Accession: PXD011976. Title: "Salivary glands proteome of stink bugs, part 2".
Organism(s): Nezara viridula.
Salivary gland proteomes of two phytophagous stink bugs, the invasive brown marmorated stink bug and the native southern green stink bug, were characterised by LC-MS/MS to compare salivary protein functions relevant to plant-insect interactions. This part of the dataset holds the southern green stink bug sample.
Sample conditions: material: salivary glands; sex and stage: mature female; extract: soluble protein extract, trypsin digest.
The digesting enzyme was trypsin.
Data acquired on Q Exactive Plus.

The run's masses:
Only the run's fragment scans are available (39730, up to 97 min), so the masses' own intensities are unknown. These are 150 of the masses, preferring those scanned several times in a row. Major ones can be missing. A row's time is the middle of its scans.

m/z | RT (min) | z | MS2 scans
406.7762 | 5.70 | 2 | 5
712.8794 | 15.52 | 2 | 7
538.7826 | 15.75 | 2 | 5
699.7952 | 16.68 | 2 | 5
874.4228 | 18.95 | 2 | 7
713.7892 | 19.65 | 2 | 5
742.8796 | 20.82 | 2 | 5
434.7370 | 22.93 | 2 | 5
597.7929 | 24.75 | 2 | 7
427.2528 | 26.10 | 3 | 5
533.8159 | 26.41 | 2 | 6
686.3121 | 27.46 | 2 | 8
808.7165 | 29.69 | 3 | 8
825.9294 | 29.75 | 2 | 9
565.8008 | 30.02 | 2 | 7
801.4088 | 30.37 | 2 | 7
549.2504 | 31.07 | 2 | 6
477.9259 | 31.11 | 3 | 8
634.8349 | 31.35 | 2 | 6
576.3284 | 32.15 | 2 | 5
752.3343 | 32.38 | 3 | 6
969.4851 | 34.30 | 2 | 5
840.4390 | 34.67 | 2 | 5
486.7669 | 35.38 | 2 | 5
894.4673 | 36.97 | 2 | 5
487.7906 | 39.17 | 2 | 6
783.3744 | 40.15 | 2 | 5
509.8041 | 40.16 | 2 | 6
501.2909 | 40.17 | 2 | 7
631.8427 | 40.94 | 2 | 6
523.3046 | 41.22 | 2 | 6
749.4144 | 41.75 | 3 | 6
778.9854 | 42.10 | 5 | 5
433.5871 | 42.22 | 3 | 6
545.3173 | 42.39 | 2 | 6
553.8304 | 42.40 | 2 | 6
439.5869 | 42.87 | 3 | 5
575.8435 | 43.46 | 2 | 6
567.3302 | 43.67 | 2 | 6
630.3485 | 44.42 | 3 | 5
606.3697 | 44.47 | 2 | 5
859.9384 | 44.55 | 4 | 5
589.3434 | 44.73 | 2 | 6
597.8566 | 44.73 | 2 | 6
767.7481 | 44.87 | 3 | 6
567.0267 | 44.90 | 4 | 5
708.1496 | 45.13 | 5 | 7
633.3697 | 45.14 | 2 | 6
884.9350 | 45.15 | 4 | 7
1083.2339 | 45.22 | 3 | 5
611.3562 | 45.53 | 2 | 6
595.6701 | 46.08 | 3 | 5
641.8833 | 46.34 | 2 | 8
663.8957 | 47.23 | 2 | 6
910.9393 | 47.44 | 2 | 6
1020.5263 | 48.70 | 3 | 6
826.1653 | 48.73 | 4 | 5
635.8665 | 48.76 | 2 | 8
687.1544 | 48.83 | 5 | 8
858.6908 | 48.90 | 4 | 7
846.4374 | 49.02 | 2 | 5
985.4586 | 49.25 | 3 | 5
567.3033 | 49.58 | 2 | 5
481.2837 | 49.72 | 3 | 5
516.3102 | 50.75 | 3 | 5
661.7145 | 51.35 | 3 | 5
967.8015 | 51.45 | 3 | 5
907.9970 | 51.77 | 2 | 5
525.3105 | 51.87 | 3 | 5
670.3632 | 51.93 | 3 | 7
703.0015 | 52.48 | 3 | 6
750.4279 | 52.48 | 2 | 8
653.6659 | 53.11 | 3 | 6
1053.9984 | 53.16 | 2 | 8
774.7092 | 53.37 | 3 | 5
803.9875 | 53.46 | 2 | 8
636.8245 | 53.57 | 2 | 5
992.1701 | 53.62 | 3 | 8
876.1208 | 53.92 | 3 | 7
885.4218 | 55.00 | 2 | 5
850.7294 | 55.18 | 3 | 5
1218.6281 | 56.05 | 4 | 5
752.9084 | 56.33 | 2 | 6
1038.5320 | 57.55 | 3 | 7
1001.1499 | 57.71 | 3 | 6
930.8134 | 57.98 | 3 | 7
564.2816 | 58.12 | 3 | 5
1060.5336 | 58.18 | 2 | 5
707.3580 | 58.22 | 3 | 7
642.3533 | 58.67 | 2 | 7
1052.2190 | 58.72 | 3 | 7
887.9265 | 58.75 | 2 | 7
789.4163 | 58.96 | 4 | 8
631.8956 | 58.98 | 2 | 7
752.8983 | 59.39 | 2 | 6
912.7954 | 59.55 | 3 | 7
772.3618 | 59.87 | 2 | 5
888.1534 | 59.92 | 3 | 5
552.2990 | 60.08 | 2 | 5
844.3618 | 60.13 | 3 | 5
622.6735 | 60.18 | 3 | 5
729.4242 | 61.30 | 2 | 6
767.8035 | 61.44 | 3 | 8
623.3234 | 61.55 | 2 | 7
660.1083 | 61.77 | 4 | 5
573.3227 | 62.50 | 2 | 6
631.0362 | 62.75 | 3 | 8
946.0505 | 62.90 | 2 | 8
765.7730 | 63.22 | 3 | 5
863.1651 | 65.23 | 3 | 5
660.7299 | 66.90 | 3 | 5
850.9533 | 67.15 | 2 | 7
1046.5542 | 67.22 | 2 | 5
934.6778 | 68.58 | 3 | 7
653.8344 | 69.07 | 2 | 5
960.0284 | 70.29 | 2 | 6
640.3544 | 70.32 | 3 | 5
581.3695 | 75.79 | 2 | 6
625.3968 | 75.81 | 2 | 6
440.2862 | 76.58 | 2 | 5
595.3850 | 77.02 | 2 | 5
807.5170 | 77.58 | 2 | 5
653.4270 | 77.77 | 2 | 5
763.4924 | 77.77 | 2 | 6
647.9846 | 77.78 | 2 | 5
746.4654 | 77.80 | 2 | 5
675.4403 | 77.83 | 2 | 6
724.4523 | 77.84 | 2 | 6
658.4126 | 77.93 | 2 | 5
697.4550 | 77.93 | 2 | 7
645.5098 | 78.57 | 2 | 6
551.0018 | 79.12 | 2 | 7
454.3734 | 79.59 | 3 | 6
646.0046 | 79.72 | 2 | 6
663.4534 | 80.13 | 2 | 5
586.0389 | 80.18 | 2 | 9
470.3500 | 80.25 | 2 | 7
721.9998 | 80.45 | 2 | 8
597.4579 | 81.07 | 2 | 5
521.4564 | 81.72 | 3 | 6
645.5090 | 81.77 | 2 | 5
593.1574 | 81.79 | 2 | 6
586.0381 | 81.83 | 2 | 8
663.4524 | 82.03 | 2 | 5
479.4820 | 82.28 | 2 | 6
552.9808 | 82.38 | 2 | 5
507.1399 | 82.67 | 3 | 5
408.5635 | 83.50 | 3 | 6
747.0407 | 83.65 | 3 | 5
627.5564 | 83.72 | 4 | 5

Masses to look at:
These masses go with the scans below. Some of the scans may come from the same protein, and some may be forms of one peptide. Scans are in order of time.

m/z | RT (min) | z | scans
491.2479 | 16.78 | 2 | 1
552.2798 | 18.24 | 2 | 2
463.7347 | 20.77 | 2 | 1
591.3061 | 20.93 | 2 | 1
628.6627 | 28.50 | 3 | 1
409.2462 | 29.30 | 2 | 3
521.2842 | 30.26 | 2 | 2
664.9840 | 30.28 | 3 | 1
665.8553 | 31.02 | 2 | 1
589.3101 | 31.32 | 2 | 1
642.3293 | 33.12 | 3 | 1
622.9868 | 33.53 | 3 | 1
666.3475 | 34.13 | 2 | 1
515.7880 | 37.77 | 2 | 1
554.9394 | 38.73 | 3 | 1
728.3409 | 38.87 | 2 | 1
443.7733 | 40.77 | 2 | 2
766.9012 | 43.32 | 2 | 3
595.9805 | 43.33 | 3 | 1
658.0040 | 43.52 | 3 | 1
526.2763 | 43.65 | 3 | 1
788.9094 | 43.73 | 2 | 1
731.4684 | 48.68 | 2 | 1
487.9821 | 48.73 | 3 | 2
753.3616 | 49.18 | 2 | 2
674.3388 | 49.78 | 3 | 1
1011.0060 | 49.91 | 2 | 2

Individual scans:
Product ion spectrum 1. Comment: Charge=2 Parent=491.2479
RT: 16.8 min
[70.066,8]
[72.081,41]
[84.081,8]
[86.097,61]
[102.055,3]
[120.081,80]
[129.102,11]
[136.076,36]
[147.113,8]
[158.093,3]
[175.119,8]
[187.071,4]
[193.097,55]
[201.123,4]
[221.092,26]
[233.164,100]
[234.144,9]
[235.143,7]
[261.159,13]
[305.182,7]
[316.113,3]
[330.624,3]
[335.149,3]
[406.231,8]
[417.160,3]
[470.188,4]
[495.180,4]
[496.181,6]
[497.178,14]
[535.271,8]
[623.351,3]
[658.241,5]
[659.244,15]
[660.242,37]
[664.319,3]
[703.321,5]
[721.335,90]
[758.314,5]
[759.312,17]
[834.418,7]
Likeliest peptide: FIGEETASK
Assignment confidence: almost certain, 99%
From: Inositol-1-monophosphatase (NEZAVI_LOCUS11230, A0A9P0HI28)
Identified fragments: {"y1": 147.113, "y2": 234.144, "y3": 305.182, "y4": 406.231, "y5": 535.271, "y6": 664.319, "y7": 721.335, "y8": 834.418, "b2": 261.159, "y1-H2O": 129.102, "y7-H2O": 703.321, "a2": 233.164, "GE internal": 187.071, "GEE internal": 316.113, "GEET internal": 417.160, "Imm-K-NH3": 84.081, "Imm-L/I": 86.097, "Imm-E": 102.055, "Imm-F": 120.081}

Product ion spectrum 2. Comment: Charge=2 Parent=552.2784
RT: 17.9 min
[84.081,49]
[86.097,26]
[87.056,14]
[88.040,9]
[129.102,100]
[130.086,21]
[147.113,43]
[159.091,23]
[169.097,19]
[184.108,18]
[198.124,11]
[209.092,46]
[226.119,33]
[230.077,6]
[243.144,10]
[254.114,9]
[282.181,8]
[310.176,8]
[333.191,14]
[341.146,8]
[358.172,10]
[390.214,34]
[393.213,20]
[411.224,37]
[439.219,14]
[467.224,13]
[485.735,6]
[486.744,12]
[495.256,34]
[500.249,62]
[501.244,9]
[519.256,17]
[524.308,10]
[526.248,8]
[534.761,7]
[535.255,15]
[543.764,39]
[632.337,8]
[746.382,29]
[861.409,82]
Likeliest peptide: NKDNLEGWK
Assignment confidence: almost certain, 99%
From: UMP-CMP kinase (NEZAVI_LOCUS14224, A0A9P0HRT0)
Identified fragments: {"y1": 147.113, "y2": 333.191, "y3": 390.214, "y4": 519.256, "y5": 632.337, "y6": 746.382, "y7": 861.409, "y8++": 495.256, "b2": 243.144, "b3": 358.172, "y1-H2O": 129.102, "y1-NH3": 130.086, "y4-H2O": 501.244, "y8-NH3++": 486.744, "b2-NH3": 226.119, "b3-NH3": 341.146, "a1": 87.056, "precursor-NH3++": 543.764, "DN internal": 230.077, "Imm-K-NH3": 84.081, "Imm-L/I": 86.097, "Imm-D": 88.040, "Imm-W": 159.091}

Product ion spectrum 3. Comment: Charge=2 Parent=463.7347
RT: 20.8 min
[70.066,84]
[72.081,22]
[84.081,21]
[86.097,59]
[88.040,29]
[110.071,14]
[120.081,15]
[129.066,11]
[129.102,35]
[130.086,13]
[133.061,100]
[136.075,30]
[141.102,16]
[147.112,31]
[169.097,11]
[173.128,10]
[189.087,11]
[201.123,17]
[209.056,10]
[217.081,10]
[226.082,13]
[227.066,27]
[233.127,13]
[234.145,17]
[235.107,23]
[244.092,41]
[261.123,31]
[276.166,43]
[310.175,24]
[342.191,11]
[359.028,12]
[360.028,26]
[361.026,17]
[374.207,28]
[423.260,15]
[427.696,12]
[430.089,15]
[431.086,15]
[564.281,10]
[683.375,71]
Likeliest peptide: DQPYLYK
Assignment confidence: about even, 60%
From: Angiotensin-converting enzyme (NEZAVI_LOCUS13851, A0A9P0MX56), if the peptide is right
Identified fragments: {"y1": 147.112, "y2": 310.175, "y3": 423.260, "y5": 683.375, "y5++": 342.191, "b2": 244.092, "y1-H2O": 129.102, "y1-NH3": 130.086, "b2-H2O": 226.082, "b2-NH3": 227.066, "a1": 88.040, "PY-CO internal": 233.127, "PY internal": 261.123, "PYL internal": 374.207, "Imm-P": 70.066, "Imm-K-NH3": 84.081, "Imm-L/I": 86.097, "Imm-Y": 136.075}

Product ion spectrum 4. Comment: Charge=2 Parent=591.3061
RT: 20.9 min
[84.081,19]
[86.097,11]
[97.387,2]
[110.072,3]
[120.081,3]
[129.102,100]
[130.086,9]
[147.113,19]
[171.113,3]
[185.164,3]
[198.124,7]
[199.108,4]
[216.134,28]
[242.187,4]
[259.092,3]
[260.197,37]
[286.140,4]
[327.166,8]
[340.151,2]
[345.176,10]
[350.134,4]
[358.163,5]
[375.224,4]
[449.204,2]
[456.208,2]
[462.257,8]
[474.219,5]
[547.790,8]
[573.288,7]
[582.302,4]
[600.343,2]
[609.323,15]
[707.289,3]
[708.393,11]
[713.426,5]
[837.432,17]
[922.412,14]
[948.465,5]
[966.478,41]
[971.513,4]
Likeliest peptide: SKEEVFSDIK
Assignment confidence: almost certain, 99%
From: UMP-CMP kinase (NEZAVI_LOCUS14224, A0A9P0HRT0)
Identified fragments: {"y1": 147.113, "y2": 260.197, "y3": 375.224, "y4": 462.257, "y5": 609.323, "y6": 708.393, "y7": 837.432, "y8": 966.478, "y9++": 547.790, "b2": 216.134, "b3": 345.176, "b4": 474.219, "b5": 573.288, "b8": 922.412, "y1-H2O": 129.102, "y1-NH3": 130.086, "y2-H2O": 242.187, "y8-H2O": 948.465, "b2-H2O": 198.124, "b2-NH3": 199.108, "b3-H2O": 327.166, "b4-H2O": 456.208, "precursor-H2O++": 582.302, "EE internal": 259.092, "EEV-H2O internal": 340.151, "FSD internal": 350.134, "EEV internal": 358.163, "VFSD internal": 449.204, "Imm-K-NH3": 84.081, "Imm-L/I": 86.097, "Imm-F": 120.081}

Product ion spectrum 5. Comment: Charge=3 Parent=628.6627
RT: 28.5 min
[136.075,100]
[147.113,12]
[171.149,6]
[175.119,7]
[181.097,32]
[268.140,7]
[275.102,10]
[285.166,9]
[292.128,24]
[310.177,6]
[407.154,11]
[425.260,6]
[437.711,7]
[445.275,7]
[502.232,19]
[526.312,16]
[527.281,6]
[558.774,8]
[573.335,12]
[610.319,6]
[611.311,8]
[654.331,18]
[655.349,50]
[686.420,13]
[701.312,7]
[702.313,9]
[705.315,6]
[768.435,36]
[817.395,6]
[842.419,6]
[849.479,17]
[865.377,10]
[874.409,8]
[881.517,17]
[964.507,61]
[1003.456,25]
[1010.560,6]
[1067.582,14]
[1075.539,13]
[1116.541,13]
Likeliest peptide: QRPGSQYGELIETHIR
Assignment confidence: almost certain, 99%
From: UMP-CMP kinase (NEZAVI_LOCUS14224, A0A9P0HRT0)
Identified fragments: {"y1": 175.119, "y3": 425.260, "y4": 526.312, "y5": 655.349, "y6": 768.435, "y7": 881.517, "y8": 1010.560, "y9": 1067.582, "b2": 285.166, "b6": 654.331, "b7": 817.395, "b8": 874.409, "b8++": 437.711, "b9": 1003.456, "b9++": 502.232, "b10": 1116.541, "b10++": 558.774, "b2-NH3": 268.140, "QY internal": 292.128, "Imm-Y": 136.075}

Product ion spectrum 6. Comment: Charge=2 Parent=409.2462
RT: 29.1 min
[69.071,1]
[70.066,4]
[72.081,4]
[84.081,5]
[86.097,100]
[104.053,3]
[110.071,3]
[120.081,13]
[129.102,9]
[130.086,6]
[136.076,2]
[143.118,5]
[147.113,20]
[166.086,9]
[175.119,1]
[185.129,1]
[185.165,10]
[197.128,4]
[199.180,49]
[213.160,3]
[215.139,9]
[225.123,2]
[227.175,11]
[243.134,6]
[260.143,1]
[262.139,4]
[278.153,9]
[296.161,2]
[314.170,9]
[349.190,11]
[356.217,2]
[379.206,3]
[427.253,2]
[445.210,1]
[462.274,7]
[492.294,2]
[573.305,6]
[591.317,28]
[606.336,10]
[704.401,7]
Likeliest peptide: LIEIAMK
Assignment confidence: almost certain, 99%
From: UMP-CMP kinase (NEZAVI_LOCUS14224, A0A9P0HRT0)
Identified fragments: {"y1": 147.113, "y2": 278.153, "y3": 349.190, "y4": 462.274, "y5": 591.317, "y5++": 296.161, "y6": 704.401, "b2": 227.175, "b3": 356.217, "y1-H2O": 129.102, "y1-NH3": 130.086, "y2-H2O": 260.143, "y5-H2O": 573.305, "a2": 199.180, "IA internal": 185.129, "IE-CO internal": 215.139, "IE-H2O internal": 225.123, "IE internal": 243.134, "EIA internal": 314.170, "IEIA internal": 427.253, "EIAM internal": 445.210, "Imm-K-NH3": 84.081, "Imm-L/I": 86.097, "Imm-M": 104.053}

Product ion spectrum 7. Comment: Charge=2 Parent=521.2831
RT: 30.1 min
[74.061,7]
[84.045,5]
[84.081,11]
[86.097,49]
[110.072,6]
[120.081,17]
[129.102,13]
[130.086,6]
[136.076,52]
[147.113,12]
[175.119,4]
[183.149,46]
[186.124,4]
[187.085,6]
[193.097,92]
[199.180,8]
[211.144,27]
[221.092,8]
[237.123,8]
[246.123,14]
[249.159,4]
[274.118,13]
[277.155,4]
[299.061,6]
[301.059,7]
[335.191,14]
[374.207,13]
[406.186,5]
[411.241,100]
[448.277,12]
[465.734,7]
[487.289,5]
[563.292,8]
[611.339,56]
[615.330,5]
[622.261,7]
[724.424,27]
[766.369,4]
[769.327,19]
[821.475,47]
Likeliest peptide: GYPLYLSTK
Assignment confidence: almost certain, 99%
From: Isocitrate dehydrogenase [NADP] (NEZAVI_LOCUS13418, A0A9P0HN71)
Identified fragments: {"y1": 147.113, "y3": 335.191, "y4": 448.277, "y5": 611.339, "y6": 724.424, "y7": 821.475, "y7++": 411.241, "b2": 221.092, "y1-H2O": 129.102, "y1-NH3": 130.086, "a2": 193.097, "PL-CO internal": 183.149, "PL internal": 211.144, "LY-CO internal": 249.159, "LY internal": 277.155, "YPL internal": 374.207, "PLYL internal": 487.289, "Imm-T": 74.061, "Imm-K-NH3": 84.081, "Imm-L/I": 86.097, "Imm-Y": 136.076}

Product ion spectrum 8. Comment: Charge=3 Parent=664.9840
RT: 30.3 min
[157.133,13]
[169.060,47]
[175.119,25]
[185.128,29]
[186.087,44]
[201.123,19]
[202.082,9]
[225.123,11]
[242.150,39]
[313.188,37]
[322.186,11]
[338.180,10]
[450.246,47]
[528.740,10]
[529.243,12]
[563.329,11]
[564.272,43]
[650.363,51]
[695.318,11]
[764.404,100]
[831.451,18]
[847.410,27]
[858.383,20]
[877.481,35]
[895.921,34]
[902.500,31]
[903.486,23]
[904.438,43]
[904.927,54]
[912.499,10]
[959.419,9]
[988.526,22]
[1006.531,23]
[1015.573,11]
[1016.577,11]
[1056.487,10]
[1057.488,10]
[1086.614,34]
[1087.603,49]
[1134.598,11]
Likeliest peptide: GQNSNDDKQELNSLFQR
Assignment confidence: almost certain, 99%
From: Angiotensin-converting enzyme (NEZAVI_LOCUS13851, A0A9P0MX56)
Identified fragments: {"y1": 175.119, "y3": 450.246, "y4": 563.329, "y5": 650.363, "y6": 764.404, "y7": 877.481, "y8": 1006.531, "y9": 1134.598, "y14++": 847.410, "y15++": 904.438, "b2": 186.087, "y8-H2O": 988.526, "y15-NH3++": 895.921, "b2-NH3": 169.060, "SL internal": 201.123, "NS internal": 202.082}
Probably co-isolated: IQALAIENSQLK/2 at m/z 664.38, with b2 242.150, b3 313.188, y7 831.451, y9 1015.573, y10 1086.614

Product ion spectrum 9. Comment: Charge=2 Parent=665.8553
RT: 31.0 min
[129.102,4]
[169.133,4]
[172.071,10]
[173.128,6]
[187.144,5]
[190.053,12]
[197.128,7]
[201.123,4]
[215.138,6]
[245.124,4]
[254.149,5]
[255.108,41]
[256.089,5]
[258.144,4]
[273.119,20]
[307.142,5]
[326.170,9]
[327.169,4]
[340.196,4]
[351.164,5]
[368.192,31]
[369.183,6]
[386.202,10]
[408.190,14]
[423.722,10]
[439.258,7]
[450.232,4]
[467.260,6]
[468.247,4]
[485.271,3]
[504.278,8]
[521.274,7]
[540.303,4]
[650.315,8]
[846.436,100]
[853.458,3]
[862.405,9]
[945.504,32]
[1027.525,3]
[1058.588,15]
Likeliest peptide: NGTIVPVEITC[Carbamidomethyl]K
Assignment confidence: almost certain, 99%
From: UMP-CMP kinase (NEZAVI_LOCUS14224, A0A9P0HRT0)
Identified fragments: {"y2": 307.142, "y3": 408.190, "y4": 521.274, "y5": 650.315, "y7": 846.436, "y7++": 423.722, "y8": 945.504, "y9": 1058.588, "b2": 172.071, "b3": 273.119, "b4": 386.202, "b5": 485.271, "y1-H2O": 129.102, "b3-H2O": 255.108, "b3-NH3": 256.089, "b4-H2O": 368.192, "b5-H2O": 467.260, "b5-NH3": 468.247, "a3": 245.124, "VP-CO internal": 169.133, "TI-CO internal": 187.144, "VP internal": 197.128, "TI internal": 215.138, "PVE internal": 326.170, "PVEIT internal": 540.303}

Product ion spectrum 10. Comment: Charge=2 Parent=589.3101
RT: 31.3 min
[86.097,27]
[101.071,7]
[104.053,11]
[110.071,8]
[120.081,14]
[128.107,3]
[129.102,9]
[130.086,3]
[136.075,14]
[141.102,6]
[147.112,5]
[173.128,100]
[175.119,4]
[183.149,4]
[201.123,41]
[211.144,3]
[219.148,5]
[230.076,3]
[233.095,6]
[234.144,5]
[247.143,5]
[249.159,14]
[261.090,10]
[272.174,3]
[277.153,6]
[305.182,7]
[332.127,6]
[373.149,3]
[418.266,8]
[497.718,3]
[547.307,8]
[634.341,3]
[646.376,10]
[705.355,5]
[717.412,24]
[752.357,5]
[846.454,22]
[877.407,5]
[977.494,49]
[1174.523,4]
Likeliest peptide: TVMEAVELASK
Assignment confidence: almost certain, 99%
From: Inositol-1-monophosphatase (NEZAVI_LOCUS11230, A0A9P0HI28)
Identified fragments: {"y1": 147.112, "y2": 234.144, "y3": 305.182, "y4": 418.266, "y5": 547.307, "y6": 646.376, "y7": 717.412, "y8": 846.454, "y9": 977.494, "b2": 201.123, "y1-H2O": 129.102, "y1-NH3": 130.086, "a2": 173.128, "ME-CO internal": 233.095, "ME internal": 261.090, "MEA internal": 332.127, "Imm-L/I": 86.097, "Imm-M": 104.053}

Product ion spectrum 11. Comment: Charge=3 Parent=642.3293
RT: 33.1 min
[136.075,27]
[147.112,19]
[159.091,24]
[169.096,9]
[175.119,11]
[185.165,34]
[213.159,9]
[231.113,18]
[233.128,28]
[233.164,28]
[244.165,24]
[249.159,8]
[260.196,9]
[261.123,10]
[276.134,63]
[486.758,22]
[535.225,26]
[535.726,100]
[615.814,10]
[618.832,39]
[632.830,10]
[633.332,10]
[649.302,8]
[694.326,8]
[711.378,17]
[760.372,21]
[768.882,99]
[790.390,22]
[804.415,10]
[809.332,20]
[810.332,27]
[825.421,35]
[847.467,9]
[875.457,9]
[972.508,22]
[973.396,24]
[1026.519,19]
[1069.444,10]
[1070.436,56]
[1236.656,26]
Likeliest peptide: GAFLN[Deamidated]GQPIHVSNAEELK
Assignment confidence: highly likely, 90%
From: Inositol-1-monophosphatase (NEZAVI_LOCUS11230, A0A9P0HI28)
Identified fragments: {"y1": 147.112, "y2": 260.196, "y7": 790.390, "y9": 1026.519, "y11": 1236.656, "y11++": 618.832, "y13++": 711.378, "y15++": 825.421, "b3": 276.134, "b15++": 768.882, "b15-NH3++": 760.372}

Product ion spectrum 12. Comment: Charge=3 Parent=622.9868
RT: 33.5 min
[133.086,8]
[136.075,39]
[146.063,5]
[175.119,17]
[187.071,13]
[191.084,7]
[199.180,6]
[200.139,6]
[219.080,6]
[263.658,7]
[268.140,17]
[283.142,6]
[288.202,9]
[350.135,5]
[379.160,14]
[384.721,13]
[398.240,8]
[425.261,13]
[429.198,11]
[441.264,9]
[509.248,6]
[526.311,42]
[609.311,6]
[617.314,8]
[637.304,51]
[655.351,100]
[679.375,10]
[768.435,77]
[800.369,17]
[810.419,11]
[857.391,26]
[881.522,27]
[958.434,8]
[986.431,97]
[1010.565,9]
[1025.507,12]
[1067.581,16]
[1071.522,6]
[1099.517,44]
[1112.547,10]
Relative to scan 5, this peptide measures about 17.03 Da lighter. The peaks in common include scan 5's y1, y3, y4, y5, y6, y7, y8 and y9. Shifted by that mass, divided by the ion's charge: scan 5's b2 to 268.140, b6 to 637.304, b7 to 800.369, b8 to 857.391, b8++ to 429.198.
Likeliest peptide: [Gln->pyro-Glu]-QRPGSQYGELIETHIR
Assignment confidence: almost certain, 99%
From: UMP-CMP kinase (NEZAVI_LOCUS14224, A0A9P0HRT0)
Identified fragments: {"y1": 175.119, "y2": 288.202, "y3": 425.261, "y4": 526.311, "y4++": 263.658, "y5": 655.351, "y6": 768.435, "y6++": 384.721, "y7": 881.522, "y7++": 441.264, "y8": 1010.565, "y9": 1067.581, "b2": 268.140, "b5": 509.248, "b6": 637.304, "b7": 800.369, "b8": 857.391, "b8++": 429.198, "b9": 986.431, "b10": 1099.517, "a6": 609.311, "a9": 958.434, "a10": 1071.522, "precursor-NH3+++": 617.314, "GE internal": 187.071, "YGE internal": 350.135, "SQY internal": 379.160, "Imm-Y": 136.075}

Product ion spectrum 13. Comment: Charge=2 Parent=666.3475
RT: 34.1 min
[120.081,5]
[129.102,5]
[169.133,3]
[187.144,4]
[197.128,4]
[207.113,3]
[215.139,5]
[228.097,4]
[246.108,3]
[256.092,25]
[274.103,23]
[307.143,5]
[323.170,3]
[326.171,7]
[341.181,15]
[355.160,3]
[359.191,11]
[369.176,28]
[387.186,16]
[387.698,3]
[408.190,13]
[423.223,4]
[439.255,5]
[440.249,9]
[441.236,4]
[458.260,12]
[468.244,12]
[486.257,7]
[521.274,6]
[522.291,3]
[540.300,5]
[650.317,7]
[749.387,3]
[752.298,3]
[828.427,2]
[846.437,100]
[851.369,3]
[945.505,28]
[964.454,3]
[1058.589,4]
Against scan 9, this peptide measures about 0.98 Da heavier. Recurring here: that scan's y2, y3, y4, y5, y7, y8 and y9. Moved by the same mass: that scan's b3 to 274.103, b4 to 387.186, b5 to 486.257.
Likeliest peptide: N[Deamidated]GTIVPVEITC[Carbamidomethyl]K
Assignment confidence: almost certain, 98%
From: UMP-CMP kinase (NEZAVI_LOCUS14224, A0A9P0HRT0)
Identified fragments: {"y2": 307.143, "y3": 408.190, "y4": 521.274, "y5": 650.317, "y6": 749.387, "y7": 846.437, "y8": 945.505, "y9": 1058.589, "b3": 274.103, "b4": 387.186, "b5": 486.257, "y1-H2O": 129.102, "y7-H2O": 828.427, "b3-H2O": 256.092, "b4-H2O": 369.176, "b5-H2O": 468.244, "a3": 246.108, "a4": 359.191, "a5": 458.260, "VP-CO internal": 169.133, "TI-CO internal": 187.144, "VP internal": 197.128, "TI internal": 215.139, "PVE internal": 326.171, "PVEI internal": 439.255, "PVEIT internal": 540.300}

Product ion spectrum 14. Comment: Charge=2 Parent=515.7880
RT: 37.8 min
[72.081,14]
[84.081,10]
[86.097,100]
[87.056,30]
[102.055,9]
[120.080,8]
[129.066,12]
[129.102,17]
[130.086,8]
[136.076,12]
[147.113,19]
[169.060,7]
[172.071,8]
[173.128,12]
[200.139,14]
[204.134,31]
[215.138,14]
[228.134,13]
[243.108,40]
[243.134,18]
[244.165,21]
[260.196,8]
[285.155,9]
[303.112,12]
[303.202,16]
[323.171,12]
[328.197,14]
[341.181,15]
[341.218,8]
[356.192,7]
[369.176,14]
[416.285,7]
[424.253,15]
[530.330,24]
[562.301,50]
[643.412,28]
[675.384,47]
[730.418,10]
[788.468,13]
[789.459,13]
Likeliest peptide: AGNLLGNMLK
Assignment confidence: almost certain, 99%
From: Angiotensin-converting enzyme (NEZAVI_LOCUS13851, A0A9P0MX56)
Identified fragments: {"y1": 147.113, "y2": 260.196, "y5": 562.301, "y6": 675.384, "y7": 788.468, "b2": 129.066, "b3": 243.108, "b4": 356.192, "y1-H2O": 129.102, "y1-NH3": 130.086, "a4": 328.197, "GN internal": 172.071, "NL-CO internal": 200.139, "NL internal": 228.134, "GNL internal": 285.155, "GNM internal": 303.112, "NLL internal": 341.218, "Imm-K-NH3": 84.081, "Imm-L/I": 86.097, "Imm-N": 87.056}
Probably co-isolated: EGSLLNLVGK/2 at m/z 515.30, with y2 204.134, y3 303.202, y4 416.285, y5 530.330, y6 643.412

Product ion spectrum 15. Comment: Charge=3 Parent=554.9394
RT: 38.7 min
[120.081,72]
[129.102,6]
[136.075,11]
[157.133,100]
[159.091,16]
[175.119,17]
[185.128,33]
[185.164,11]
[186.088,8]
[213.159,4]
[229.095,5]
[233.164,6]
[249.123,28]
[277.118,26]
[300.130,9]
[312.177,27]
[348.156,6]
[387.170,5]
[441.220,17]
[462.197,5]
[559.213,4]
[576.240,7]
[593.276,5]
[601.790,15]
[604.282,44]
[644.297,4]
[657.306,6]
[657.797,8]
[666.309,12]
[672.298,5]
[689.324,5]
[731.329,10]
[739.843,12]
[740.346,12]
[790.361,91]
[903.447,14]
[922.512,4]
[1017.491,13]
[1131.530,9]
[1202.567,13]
Likeliest peptide: ALFEANNIWYEHR
Assignment confidence: almost certain, 99%
From: Isocitrate dehydrogenase [NADP] (NEZAVI_LOCUS13418, A0A9P0HN71)
Identified fragments: {"y1": 175.119, "y2": 312.177, "y3": 441.220, "y4": 604.282, "y5": 790.361, "y6": 903.447, "y7": 1017.491, "y8": 1131.530, "y9": 1202.567, "y9++": 601.790, "y10++": 666.309, "y11++": 739.843, "b2": 185.128, "y5-NH3++": 387.170, "y9-NH3++": 593.276, "y10-H2O++": 657.306, "y10-NH3++": 657.797, "y11-NH3++": 731.329, "a2": 157.133, "AN internal": 186.088, "NN internal": 229.095, "FE-CO internal": 249.123, "FE internal": 277.118, "ANN internal": 300.130, "FEA internal": 348.156, "FEAN internal": 462.197, "Imm-F": 120.081, "Imm-Y": 136.075, "Imm-W": 159.091, "y11++ isotope": 740.346}

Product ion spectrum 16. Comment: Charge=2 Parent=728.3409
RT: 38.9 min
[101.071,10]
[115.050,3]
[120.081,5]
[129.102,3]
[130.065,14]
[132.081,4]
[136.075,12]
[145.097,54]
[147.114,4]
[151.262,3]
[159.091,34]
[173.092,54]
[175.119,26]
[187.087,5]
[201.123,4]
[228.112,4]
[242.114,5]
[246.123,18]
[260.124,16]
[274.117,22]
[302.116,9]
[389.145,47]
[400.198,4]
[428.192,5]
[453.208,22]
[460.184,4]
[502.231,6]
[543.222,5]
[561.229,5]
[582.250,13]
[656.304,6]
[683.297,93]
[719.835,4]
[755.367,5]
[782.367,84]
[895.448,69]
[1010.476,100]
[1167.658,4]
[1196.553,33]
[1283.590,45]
Likeliest peptide: TASWDLVTEYDR
Assignment confidence: almost certain, 99%
From: Inositol-1-monophosphatase (NEZAVI_LOCUS11230, A0A9P0HI28)
Identified fragments: {"y1": 175.119, "y3": 453.208, "y4": 582.250, "y5": 683.297, "y6": 782.367, "y7": 895.448, "y8": 1010.476, "y9": 1196.553, "y10": 1283.590, "b2": 173.092, "b3": 260.124, "b5": 561.229, "b3-H2O": 242.114, "b4-H2O": 428.192, "b5-H2O": 543.222, "b6-H2O": 656.304, "b7-H2O": 755.367, "a2": 145.097, "VT internal": 201.123, "SW-CO internal": 246.123, "SW internal": 274.117, "SWD internal": 389.145, "ASWD internal": 460.184, "SWDL internal": 502.231, "Imm-Y": 136.075, "Imm-W": 159.091}

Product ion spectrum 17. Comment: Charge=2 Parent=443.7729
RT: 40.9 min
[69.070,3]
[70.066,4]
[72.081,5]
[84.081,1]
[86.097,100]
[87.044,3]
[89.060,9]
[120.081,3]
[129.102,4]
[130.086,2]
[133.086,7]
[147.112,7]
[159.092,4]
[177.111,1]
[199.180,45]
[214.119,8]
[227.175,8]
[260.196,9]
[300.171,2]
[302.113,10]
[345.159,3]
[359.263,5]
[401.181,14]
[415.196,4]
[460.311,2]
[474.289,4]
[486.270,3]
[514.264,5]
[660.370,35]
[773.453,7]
Likeliest peptide: IIWDVIK
Assignment confidence: almost certain, 99%
From: Isocitrate dehydrogenase [NADP] (NEZAVI_LOCUS13418, A0A9P0HN71)
Identified fragments: {"y1": 147.112, "y2": 260.196, "y3": 359.263, "y4": 474.289, "y5": 660.370, "y6": 773.453, "b2": 227.175, "y1-H2O": 129.102, "y1-NH3": 130.086, "a2": 199.180, "IW internal": 300.171, "WD internal": 302.113, "WDV internal": 401.181, "IWD internal": 415.196, "IWDV internal": 514.264, "Imm-V": 72.081, "Imm-K-NH3": 84.081, "Imm-L/I": 86.097, "Imm-W": 159.092}

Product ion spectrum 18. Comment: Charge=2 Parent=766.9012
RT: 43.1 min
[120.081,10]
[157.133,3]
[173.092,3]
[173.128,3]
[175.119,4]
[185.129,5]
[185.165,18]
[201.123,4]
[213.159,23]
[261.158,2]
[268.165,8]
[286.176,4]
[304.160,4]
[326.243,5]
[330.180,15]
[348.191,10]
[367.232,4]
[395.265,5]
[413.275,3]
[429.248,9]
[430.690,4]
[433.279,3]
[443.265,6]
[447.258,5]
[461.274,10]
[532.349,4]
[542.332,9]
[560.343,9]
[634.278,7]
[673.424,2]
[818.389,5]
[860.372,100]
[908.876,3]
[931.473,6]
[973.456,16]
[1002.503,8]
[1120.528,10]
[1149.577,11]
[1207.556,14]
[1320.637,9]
Likeliest peptide: LVLSFIPEGSGEER
Assignment confidence: almost certain, 99%
From: Isocitrate dehydrogenase [NADP] (NEZAVI_LOCUS13418, A0A9P0HN71)
Identified fragments: {"y1": 175.119, "y2": 304.160, "y6": 634.278, "y8": 860.372, "y8++": 430.690, "y9": 973.456, "y10": 1120.528, "y11": 1207.556, "y12": 1320.637, "b2": 213.159, "b3": 326.243, "b4": 413.275, "b5": 560.343, "b6": 673.424, "b4-H2O": 395.265, "b5-H2O": 542.332, "a2": 185.165, "a5": 532.349, "LS-CO internal": 173.128, "LS internal": 201.123, "FI internal": 261.158, "LSF-H2O internal": 330.180, "LSF internal": 348.191, "VLSF internal": 447.258, "LSFI internal": 461.274, "Imm-F": 120.081}

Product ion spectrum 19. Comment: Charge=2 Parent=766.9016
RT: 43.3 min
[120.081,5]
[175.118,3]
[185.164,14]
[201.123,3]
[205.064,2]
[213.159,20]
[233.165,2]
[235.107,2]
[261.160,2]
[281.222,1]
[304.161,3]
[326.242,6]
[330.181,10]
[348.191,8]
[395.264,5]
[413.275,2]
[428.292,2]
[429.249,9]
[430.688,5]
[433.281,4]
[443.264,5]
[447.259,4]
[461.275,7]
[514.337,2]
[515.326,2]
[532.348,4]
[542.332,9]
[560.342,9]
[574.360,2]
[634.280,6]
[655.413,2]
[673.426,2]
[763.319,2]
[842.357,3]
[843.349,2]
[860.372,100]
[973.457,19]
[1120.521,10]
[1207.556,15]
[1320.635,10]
Same precursor as scan 18 and at about the same time. The peaks in common include that scan's y2, y6, y8, y8++, y9, y10, y11 and y12.
Likeliest peptide: LVLSFIPEGSGEER
Assignment confidence: almost certain, 99%
From: Isocitrate dehydrogenase [NADP] (NEZAVI_LOCUS13418, A0A9P0HN71)
Identified fragments: {"y1": 175.118, "y2": 304.161, "y6": 634.280, "y7": 763.319, "y8": 860.372, "y8++": 430.688, "y9": 973.457, "y10": 1120.521, "y11": 1207.556, "y12": 1320.635, "b2": 213.159, "b3": 326.242, "b4": 413.275, "b5": 560.342, "b6": 673.426, "y8-H2O": 842.357, "y8-NH3": 843.349, "b4-H2O": 395.264, "b5-H2O": 542.332, "b6-H2O": 655.413, "a2": 185.164, "a5": 532.348, "LS internal": 201.123, "FI-CO internal": 233.165, "SF internal": 235.107, "FI internal": 261.160, "LSF-H2O internal": 330.181, "LSF internal": 348.191, "VLSF internal": 447.259, "LSFI internal": 461.275, "Imm-F": 120.081}

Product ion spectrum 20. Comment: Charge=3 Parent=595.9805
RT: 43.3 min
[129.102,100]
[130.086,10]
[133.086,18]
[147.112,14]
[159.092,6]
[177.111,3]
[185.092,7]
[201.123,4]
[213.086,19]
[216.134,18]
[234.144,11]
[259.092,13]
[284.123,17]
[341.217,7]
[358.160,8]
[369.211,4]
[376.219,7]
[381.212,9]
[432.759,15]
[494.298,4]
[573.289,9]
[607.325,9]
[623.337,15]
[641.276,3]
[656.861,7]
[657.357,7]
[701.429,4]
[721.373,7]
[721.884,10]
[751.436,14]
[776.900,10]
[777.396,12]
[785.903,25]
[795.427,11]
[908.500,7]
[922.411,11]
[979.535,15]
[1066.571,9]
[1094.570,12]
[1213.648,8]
Relative to scan 4, this peptide measures about 604.32 Da heavier. The peaks in common include scan 4's b2, b5, b8 and y1. Moved by the same mass: that scan's y3 to 979.535 (y8 here), y4 to 1066.571 (y9 here), y5 to 1213.648 (y10 here).
Likeliest peptide: SKEEVFSDIKEIFSK
Assignment confidence: almost certain, 99%
From: UMP-CMP kinase (NEZAVI_LOCUS14224, A0A9P0HRT0)
Identified fragments: {"y1": 147.112, "y2": 234.144, "y3": 381.212, "y4": 494.298, "y5": 623.337, "y6": 751.436, "y6++": 376.219, "y7++": 432.759, "y8": 979.535, "y9": 1066.571, "y10": 1213.648, "y10++": 607.325, "y11++": 656.861, "y12++": 721.373, "y13++": 785.903, "b2": 216.134, "b5": 573.289, "b8": 922.411, "b13++": 776.900, "y1-H2O": 129.102, "y1-NH3": 130.086, "y13-NH3++": 777.396, "EE internal": 259.092, "EEV internal": 358.160, "y11++ isotope": 657.357}

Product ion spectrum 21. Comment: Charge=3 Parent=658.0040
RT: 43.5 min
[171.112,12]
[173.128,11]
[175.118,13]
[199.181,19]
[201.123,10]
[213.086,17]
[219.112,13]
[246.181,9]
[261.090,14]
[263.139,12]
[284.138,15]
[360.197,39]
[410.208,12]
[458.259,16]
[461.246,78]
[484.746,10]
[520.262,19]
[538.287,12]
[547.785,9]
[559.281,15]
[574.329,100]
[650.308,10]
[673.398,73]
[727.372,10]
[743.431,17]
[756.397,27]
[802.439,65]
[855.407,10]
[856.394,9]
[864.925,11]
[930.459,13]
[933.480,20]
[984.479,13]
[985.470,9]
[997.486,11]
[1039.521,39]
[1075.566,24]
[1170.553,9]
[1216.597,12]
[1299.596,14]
Likeliest peptide: LGSSKPWPDAMEVLTGQR
Assignment confidence: almost certain, 99%
From: Angiotensin-converting enzyme (NEZAVI_LOCUS13851, A0A9P0MX56)
Identified fragments: {"y1": 175.118, "y3": 360.197, "y4": 461.246, "y5": 574.329, "y6": 673.398, "y7": 802.439, "y8": 933.480, "y11": 1216.597, "b2": 171.112, "b7": 756.397, "b9++": 484.746, "b10": 1039.521, "b10++": 520.262, "b11": 1170.553, "b12": 1299.596, "b12++": 650.308, "PD internal": 213.086, "ME internal": 261.090, "PW internal": 284.138}

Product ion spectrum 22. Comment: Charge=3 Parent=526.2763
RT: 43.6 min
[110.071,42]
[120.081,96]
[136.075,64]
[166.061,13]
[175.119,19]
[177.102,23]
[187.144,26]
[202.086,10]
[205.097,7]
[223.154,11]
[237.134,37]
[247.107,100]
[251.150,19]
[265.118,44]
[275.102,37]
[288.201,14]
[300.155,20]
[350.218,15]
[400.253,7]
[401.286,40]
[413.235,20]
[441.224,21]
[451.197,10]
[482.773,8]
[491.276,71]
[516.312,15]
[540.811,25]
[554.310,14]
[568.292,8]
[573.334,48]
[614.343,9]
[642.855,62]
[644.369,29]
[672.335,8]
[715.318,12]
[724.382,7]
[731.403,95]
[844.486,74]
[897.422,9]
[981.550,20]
Likeliest peptide: EYGFVHLSAGDLLR
Assignment confidence: almost certain, 99%
From: UMP-CMP kinase (NEZAVI_LOCUS14224, A0A9P0HRT0)
Identified fragments: {"y1": 175.119, "y2": 288.201, "y3": 401.286, "y4": 516.312, "y5": 573.334, "y6": 644.369, "y7": 731.403, "y8": 844.486, "y9": 981.550, "y9++": 491.276, "y10++": 540.811, "y11++": 614.343, "y12++": 642.855, "y13++": 724.382, "b2-H2O": 275.102, "b6-H2O": 715.318, "a2": 265.118, "GF-CO internal": 177.102, "GF internal": 205.097, "HL-CO internal": 223.154, "VH internal": 237.134, "HL internal": 251.150, "VHL internal": 350.218, "GFVH internal": 441.224, "Imm-H": 110.071, "Imm-F": 120.081, "Imm-Y": 136.075}

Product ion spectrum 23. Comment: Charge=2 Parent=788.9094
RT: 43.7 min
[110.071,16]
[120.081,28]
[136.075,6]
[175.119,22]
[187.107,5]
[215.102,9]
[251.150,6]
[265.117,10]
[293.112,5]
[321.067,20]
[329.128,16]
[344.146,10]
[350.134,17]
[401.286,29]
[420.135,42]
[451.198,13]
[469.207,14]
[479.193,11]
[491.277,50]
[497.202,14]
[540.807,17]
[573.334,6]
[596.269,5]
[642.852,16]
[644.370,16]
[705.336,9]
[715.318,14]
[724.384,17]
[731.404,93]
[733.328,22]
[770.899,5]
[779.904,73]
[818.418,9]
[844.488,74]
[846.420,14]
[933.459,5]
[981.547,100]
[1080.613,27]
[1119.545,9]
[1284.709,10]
Same neutral mass as scan 22, in a different charge state and at about the same time. The peaks in common include scan 22's y6, y7, y8, y9, y9++, y10++, y12++ and y13++.
Likeliest peptide: EYGFVHLSAGDLLR
Assignment confidence: almost certain, 99%
From: UMP-CMP kinase (NEZAVI_LOCUS14224, A0A9P0HRT0)
Identified fragments: {"y1": 175.119, "y3": 401.286, "y5": 573.334, "y6": 644.370, "y7": 731.404, "y8": 844.488, "y9": 981.547, "y9++": 491.277, "y10": 1080.613, "y10++": 540.807, "y12": 1284.709, "y12++": 642.852, "y13++": 724.384, "b2": 293.112, "b3": 350.134, "b4": 497.202, "b5": 596.269, "b6": 733.328, "b7": 846.420, "b4-H2O": 479.193, "b6-H2O": 715.318, "a2": 265.117, "a4": 469.207, "a6": 705.336, "a7": 818.418, "precursor-H2O++": 779.904, "HL internal": 251.150, "Imm-H": 110.071, "Imm-F": 120.081, "Imm-Y": 136.075}

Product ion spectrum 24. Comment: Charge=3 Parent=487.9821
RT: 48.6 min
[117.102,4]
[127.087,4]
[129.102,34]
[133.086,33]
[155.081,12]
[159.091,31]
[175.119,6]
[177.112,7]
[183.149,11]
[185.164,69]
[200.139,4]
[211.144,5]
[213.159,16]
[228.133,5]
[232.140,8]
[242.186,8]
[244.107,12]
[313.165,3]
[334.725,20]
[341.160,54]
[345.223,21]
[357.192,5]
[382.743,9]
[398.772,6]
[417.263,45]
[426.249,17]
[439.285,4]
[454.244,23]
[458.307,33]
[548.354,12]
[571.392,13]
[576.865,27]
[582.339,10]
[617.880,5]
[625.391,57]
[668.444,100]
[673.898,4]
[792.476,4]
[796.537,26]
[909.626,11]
Likeliest peptide: LVPGWLKPIIIGR
Assignment confidence: almost certain, 99%
From: Isocitrate dehydrogenase [NADP] (NEZAVI_LOCUS13418, A0A9P0HN71)
Identified fragments: {"y1": 175.119, "y2": 232.140, "y3": 345.223, "y4": 458.307, "y5": 571.392, "y6": 668.444, "y6++": 334.725, "y7": 796.537, "y7++": 398.772, "y8": 909.626, "y9++": 548.354, "y10++": 576.865, "y11++": 625.391, "y11+++": 417.263, "b2": 213.159, "a2": 185.164, "PG-CO internal": 127.087, "PG internal": 155.081, "PI-CO internal": 183.149, "PI internal": 211.144, "LK internal": 242.186, "GW internal": 244.107, "PGW internal": 341.160, "GWL internal": 357.192, "PGWL internal": 454.244, "PGWLK internal": 582.339, "Imm-W": 159.091}

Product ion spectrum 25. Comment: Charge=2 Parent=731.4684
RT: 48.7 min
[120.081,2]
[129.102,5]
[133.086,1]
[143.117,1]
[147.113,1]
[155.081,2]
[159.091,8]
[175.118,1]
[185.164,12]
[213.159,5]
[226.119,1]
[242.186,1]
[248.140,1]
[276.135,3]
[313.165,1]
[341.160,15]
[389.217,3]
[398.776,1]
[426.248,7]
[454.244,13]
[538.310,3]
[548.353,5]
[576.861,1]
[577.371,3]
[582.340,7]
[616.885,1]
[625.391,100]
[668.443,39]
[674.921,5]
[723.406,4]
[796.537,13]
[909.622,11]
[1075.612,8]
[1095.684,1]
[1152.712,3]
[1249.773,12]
The same neutral mass as scan 24, in a different charge state and at about the same time. Shared peaks include scan 24's y1, y6, y7, y7++, y8, y9++, y10++ and y11++.
Likeliest peptide: LVPGWLKPIIIGR
Assignment confidence: almost certain, 99%
From: Isocitrate dehydrogenase [NADP] (NEZAVI_LOCUS13418, A0A9P0HN71)
Identified fragments: {"y1": 175.118, "y6": 668.443, "y7": 796.537, "y7++": 398.776, "y8": 909.622, "y9++": 548.353, "y10": 1152.712, "y10++": 576.861, "y11": 1249.773, "y11++": 625.391, "y12++": 674.921, "b2": 213.159, "a2": 185.164, "PG internal": 155.081, "LK internal": 242.186, "PGW internal": 341.160, "PGWL internal": 454.244, "PGWLK internal": 582.340, "Imm-W": 159.091}

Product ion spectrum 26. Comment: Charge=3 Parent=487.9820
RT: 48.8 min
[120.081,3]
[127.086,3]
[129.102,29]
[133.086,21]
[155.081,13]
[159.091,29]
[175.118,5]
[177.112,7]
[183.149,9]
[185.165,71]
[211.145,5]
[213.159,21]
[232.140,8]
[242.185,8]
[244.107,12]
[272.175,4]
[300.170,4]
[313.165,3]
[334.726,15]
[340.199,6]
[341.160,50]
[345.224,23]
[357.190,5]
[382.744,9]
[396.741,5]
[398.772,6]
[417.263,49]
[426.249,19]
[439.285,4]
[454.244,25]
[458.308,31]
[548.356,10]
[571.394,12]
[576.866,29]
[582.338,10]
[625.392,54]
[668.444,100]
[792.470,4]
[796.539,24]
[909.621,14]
Same precursor as scan 24 and at about the same time. Recurring here: that scan's y6++, y7, y7++, y8, y9++, y10++, y11++ and y11+++.
Likeliest peptide: LVPGWLKPIIIGR
Assignment confidence: almost certain, 99%
From: Isocitrate dehydrogenase [NADP] (NEZAVI_LOCUS13418, A0A9P0HN71)
Identified fragments: {"y1": 175.118, "y2": 232.140, "y3": 345.224, "y4": 458.308, "y5": 571.394, "y6": 668.444, "y6++": 334.726, "y7": 796.539, "y7++": 398.772, "y8": 909.621, "y9++": 548.356, "y10++": 576.866, "y11++": 625.392, "y11+++": 417.263, "b2": 213.159, "a2": 185.165, "PG-CO internal": 127.086, "PG internal": 155.081, "PI-CO internal": 183.149, "PI internal": 211.145, "LK internal": 242.185, "GW internal": 244.107, "WL-CO internal": 272.175, "WL internal": 300.170, "PGW internal": 341.160, "GWL internal": 357.190, "PGWL internal": 454.244, "PGWLK internal": 582.338, "Imm-W": 159.091}

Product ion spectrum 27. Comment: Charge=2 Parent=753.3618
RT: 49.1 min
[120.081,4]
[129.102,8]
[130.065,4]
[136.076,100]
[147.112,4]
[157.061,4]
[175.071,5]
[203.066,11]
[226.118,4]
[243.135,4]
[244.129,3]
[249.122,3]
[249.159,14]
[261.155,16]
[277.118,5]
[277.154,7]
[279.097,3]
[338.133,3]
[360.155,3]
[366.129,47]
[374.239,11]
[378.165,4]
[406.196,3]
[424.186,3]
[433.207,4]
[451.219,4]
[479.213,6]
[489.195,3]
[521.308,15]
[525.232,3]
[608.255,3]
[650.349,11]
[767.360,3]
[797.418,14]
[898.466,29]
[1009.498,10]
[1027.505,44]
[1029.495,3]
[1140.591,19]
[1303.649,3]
Likeliest peptide: SDYLETFEFLNK
Assignment confidence: almost certain, 99%
From: Isocitrate dehydrogenase [NADP] (NEZAVI_LOCUS13418, A0A9P0HN71)
Identified fragments: {"y1": 147.112, "y2": 261.155, "y3": 374.239, "y4": 521.308, "y5": 650.349, "y6": 797.418, "y7": 898.466, "y8": 1027.505, "y9": 1140.591, "y10": 1303.649, "b2": 203.066, "b3": 366.129, "b4": 479.213, "b5": 608.255, "y1-H2O": 129.102, "y2-NH3": 244.129, "y8-H2O": 1009.498, "a2": 175.071, "a3": 338.133, "a4": 451.219, "LE internal": 243.135, "TF internal": 249.122, "YL-CO internal": 249.159, "FE internal": 277.118, "YL internal": 277.154, "DY internal": 279.097, "ETF-H2O internal": 360.155, "ETF internal": 378.165, "YLE internal": 406.196, "FEF internal": 424.186, "TFEF internal": 525.232, "Imm-F": 120.081, "Imm-Y": 136.076}

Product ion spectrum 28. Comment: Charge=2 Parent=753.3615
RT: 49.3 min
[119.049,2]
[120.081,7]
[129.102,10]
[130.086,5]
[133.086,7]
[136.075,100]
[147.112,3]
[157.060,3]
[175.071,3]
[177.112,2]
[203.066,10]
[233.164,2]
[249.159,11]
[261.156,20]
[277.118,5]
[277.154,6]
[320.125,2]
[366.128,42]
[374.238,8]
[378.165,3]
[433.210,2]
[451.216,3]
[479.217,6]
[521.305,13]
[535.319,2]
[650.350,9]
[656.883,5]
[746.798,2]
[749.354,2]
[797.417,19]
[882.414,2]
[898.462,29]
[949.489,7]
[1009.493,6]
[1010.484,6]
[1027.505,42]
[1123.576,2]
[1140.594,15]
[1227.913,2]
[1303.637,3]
Same precursor as scan 27 and at about the same time. Recurring here: that scan's y3, y4, y5, y6, y7, y8, y9 and y10.
Likeliest peptide: SDYLETFEFLNK
Assignment confidence: almost certain, 99%
From: Isocitrate dehydrogenase [NADP] (NEZAVI_LOCUS13418, A0A9P0HN71)
Identified fragments: {"y1": 147.112, "y2": 261.156, "y3": 374.238, "y4": 521.305, "y5": 650.350, "y6": 797.417, "y7": 898.462, "y8": 1027.505, "y9": 1140.594, "y10": 1303.637, "b2": 203.066, "b3": 366.128, "b4": 479.217, "y1-H2O": 129.102, "y1-NH3": 130.086, "y8-H2O": 1009.493, "y8-NH3": 1010.484, "y9-NH3": 1123.576, "a2": 175.071, "a4": 451.216, "YL-CO internal": 249.159, "FE internal": 277.118, "YL internal": 277.154, "ETF internal": 378.165, "Imm-F": 120.081, "Imm-Y": 136.075}

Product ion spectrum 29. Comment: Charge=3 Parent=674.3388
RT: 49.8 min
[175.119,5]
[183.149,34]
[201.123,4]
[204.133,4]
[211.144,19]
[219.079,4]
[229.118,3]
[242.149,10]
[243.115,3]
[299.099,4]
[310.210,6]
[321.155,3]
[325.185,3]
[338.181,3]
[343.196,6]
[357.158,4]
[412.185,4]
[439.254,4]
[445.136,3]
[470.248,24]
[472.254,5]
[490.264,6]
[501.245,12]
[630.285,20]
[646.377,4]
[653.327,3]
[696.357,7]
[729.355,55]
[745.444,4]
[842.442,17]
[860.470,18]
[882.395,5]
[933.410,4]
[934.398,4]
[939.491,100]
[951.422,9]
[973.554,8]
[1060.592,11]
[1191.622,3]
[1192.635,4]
Likeliest peptide: IQTFYNDSLPIVEYYR
Assignment confidence: almost certain, 99%
From: UMP-CMP kinase (NEZAVI_LOCUS14224, A0A9P0HRT0)
Identified fragments: {"y1": 175.119, "y2": 338.181, "y3": 501.245, "y4": 630.285, "y5": 729.355, "y6": 842.442, "y7": 939.491, "y7++": 470.248, "b2": 242.149, "b3": 343.196, "b4": 490.264, "b5": 653.327, "b7": 882.395, "y2-NH3": 321.155, "b3-H2O": 325.185, "b4-H2O": 472.254, "b8-H2O": 951.422, "LP-CO internal": 183.149, "SL internal": 201.123, "LP internal": 211.144, "VE internal": 229.118, "PIV internal": 310.210, "TFY internal": 412.185, "PIVE internal": 439.254}
Probably co-isolated: GVMSIDVTDLLGK/2 at m/z 674.36, with y2 204.133, y6 646.377, y7 745.444, y8 860.470, y9 973.554, y10 1060.592, y11 1191.622

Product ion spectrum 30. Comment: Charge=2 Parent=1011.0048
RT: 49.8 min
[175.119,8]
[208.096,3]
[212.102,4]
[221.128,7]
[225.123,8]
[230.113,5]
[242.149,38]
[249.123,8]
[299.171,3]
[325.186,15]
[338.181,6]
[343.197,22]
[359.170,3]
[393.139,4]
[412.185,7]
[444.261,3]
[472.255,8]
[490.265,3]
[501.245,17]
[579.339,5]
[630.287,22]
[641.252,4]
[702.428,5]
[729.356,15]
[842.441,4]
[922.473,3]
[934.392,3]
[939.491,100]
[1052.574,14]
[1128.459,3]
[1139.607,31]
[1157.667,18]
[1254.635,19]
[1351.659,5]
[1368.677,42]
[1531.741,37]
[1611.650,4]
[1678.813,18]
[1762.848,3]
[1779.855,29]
The same neutral mass as scan 29, in a different charge state and at about the same time. The peaks in common include scan 29's b4, y1, y2, y3, y4, y5, y6 and y7.
Likeliest peptide: IQTFYNDSLPIVEYYR
Assignment confidence: almost certain, 99%
From: UMP-CMP kinase (NEZAVI_LOCUS14224, A0A9P0HRT0)
Identified fragments: {"y1": 175.119, "y2": 338.181, "y3": 501.245, "y4": 630.287, "y5": 729.356, "y6": 842.441, "y7": 939.491, "y8": 1052.574, "y9": 1139.607, "y10": 1254.635, "y11": 1368.677, "y12": 1531.741, "y13": 1678.813, "y14": 1779.855, "b2": 242.149, "b3": 343.197, "b4": 490.265, "y7-NH3": 922.473, "y11-NH3": 1351.659, "b2-NH3": 225.123, "b3-H2O": 325.186, "b4-H2O": 472.255, "QT-H2O internal": 212.102, "TF-CO internal": 221.128, "QT internal": 230.113, "TF internal": 249.123, "YND internal": 393.139, "TFY internal": 412.185}

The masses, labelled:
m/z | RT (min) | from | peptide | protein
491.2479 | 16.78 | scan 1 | FIGEETASK | Inositol-1-monophosphatase (A0A9P0HI28)
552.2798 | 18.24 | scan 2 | NKDNLEGWK | UMP-CMP kinase (A0A9P0HRT0)
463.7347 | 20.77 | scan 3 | DQPYLYK (uncertain) | Angiotensin-converting enzyme (A0A9P0MX56), if the peptide is right
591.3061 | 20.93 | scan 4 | SKEEVFSDIK | UMP-CMP kinase (A0A9P0HRT0)
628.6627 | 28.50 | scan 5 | QRPGSQYGELIETHIR | UMP-CMP kinase (A0A9P0HRT0)
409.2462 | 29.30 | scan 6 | LIEIAMK | UMP-CMP kinase (A0A9P0HRT0)
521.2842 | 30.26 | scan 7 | GYPLYLSTK | Isocitrate dehydrogenase [NADP] (A0A9P0HN71)
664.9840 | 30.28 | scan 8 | GQNSNDDKQELNSLFQR | Angiotensin-converting enzyme (A0A9P0MX56)
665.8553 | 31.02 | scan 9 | NGTIVPVEITC[Carbamidomethyl]K | UMP-CMP kinase (A0A9P0HRT0)
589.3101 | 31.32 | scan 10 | TVMEAVELASK | Inositol-1-monophosphatase (A0A9P0HI28)
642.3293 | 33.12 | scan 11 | GAFLN[Deamidated]GQPIHVSNAEELK | Inositol-1-monophosphatase (A0A9P0HI28)
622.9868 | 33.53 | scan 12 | [Gln->pyro-Glu]-QRPGSQYGELIETHIR | UMP-CMP kinase (A0A9P0HRT0)
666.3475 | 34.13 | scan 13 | N[Deamidated]GTIVPVEITC[Carbamidomethyl]K | UMP-CMP kinase (A0A9P0HRT0)
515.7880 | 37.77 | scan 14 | AGNLLGNMLK | Angiotensin-converting enzyme (A0A9P0MX56)
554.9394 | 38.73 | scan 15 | ALFEANNIWYEHR | Isocitrate dehydrogenase [NADP] (A0A9P0HN71)
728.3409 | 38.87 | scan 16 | TASWDLVTEYDR | Inositol-1-monophosphatase (A0A9P0HI28)
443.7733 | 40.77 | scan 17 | IIWDVIK | Isocitrate dehydrogenase [NADP] (A0A9P0HN71)
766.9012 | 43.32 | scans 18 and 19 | LVLSFIPEGSGEER | Isocitrate dehydrogenase [NADP] (A0A9P0HN71)
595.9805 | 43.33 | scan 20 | SKEEVFSDIKEIFSK | UMP-CMP kinase (A0A9P0HRT0)
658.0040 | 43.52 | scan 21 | LGSSKPWPDAMEVLTGQR | Angiotensin-converting enzyme (A0A9P0MX56)
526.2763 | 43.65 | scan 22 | EYGFVHLSAGDLLR | UMP-CMP kinase (A0A9P0HRT0)
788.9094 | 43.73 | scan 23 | EYGFVHLSAGDLLR | UMP-CMP kinase (A0A9P0HRT0)
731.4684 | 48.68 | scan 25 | LVPGWLKPIIIGR | Isocitrate dehydrogenase [NADP] (A0A9P0HN71)
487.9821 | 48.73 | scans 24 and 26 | LVPGWLKPIIIGR | Isocitrate dehydrogenase [NADP] (A0A9P0HN71)
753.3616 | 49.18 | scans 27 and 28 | SDYLETFEFLNK | Isocitrate dehydrogenase [NADP] (A0A9P0HN71)
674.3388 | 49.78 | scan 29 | IQTFYNDSLPIVEYYR | UMP-CMP kinase (A0A9P0HRT0)
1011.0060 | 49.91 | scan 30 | IQTFYNDSLPIVEYYR | UMP-CMP kinase (A0A9P0HRT0)

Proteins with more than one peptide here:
- Scans 1, 10, 11 and 16: 4 peptides of Inositol-1-monophosphatase (NEZAVI_LOCUS11230, A0A9P0HI28). These scans cover residues 12-22, 38-49, 68-76 and 136-153 of its 267 residues.
- Scans 2, 4, 5, 6, 9, 12, 13, 20, 22, 23, 29 and 30: 8 peptides of UMP-CMP kinase (NEZAVI_LOCUS14224, A0A9P0HRT0). These scans cover residues 30-43, 47-81, 96-104, 152-167 and 180-194 of its 195 residues.
- Scans 7, 15, 17, 18, 19, 24, 25, 26, 27 and 28: 6 peptides of Isocitrate dehydrogenase [NADP] (NEZAVI_LOCUS13418, A0A9P0HN71). These scans cover residues 65-71, 164-176, 196-209, 248-256, 281-293 and 433-444 of its 455 residues.
- Scans 8, 14 and 21: 3 peptides of Angiotensin-converting enzyme (NEZAVI_LOCUS13851, A0A9P0MX56). These scans cover residues 461-477 and 592-619 of its 695 residues. Scan 3 may belong here too.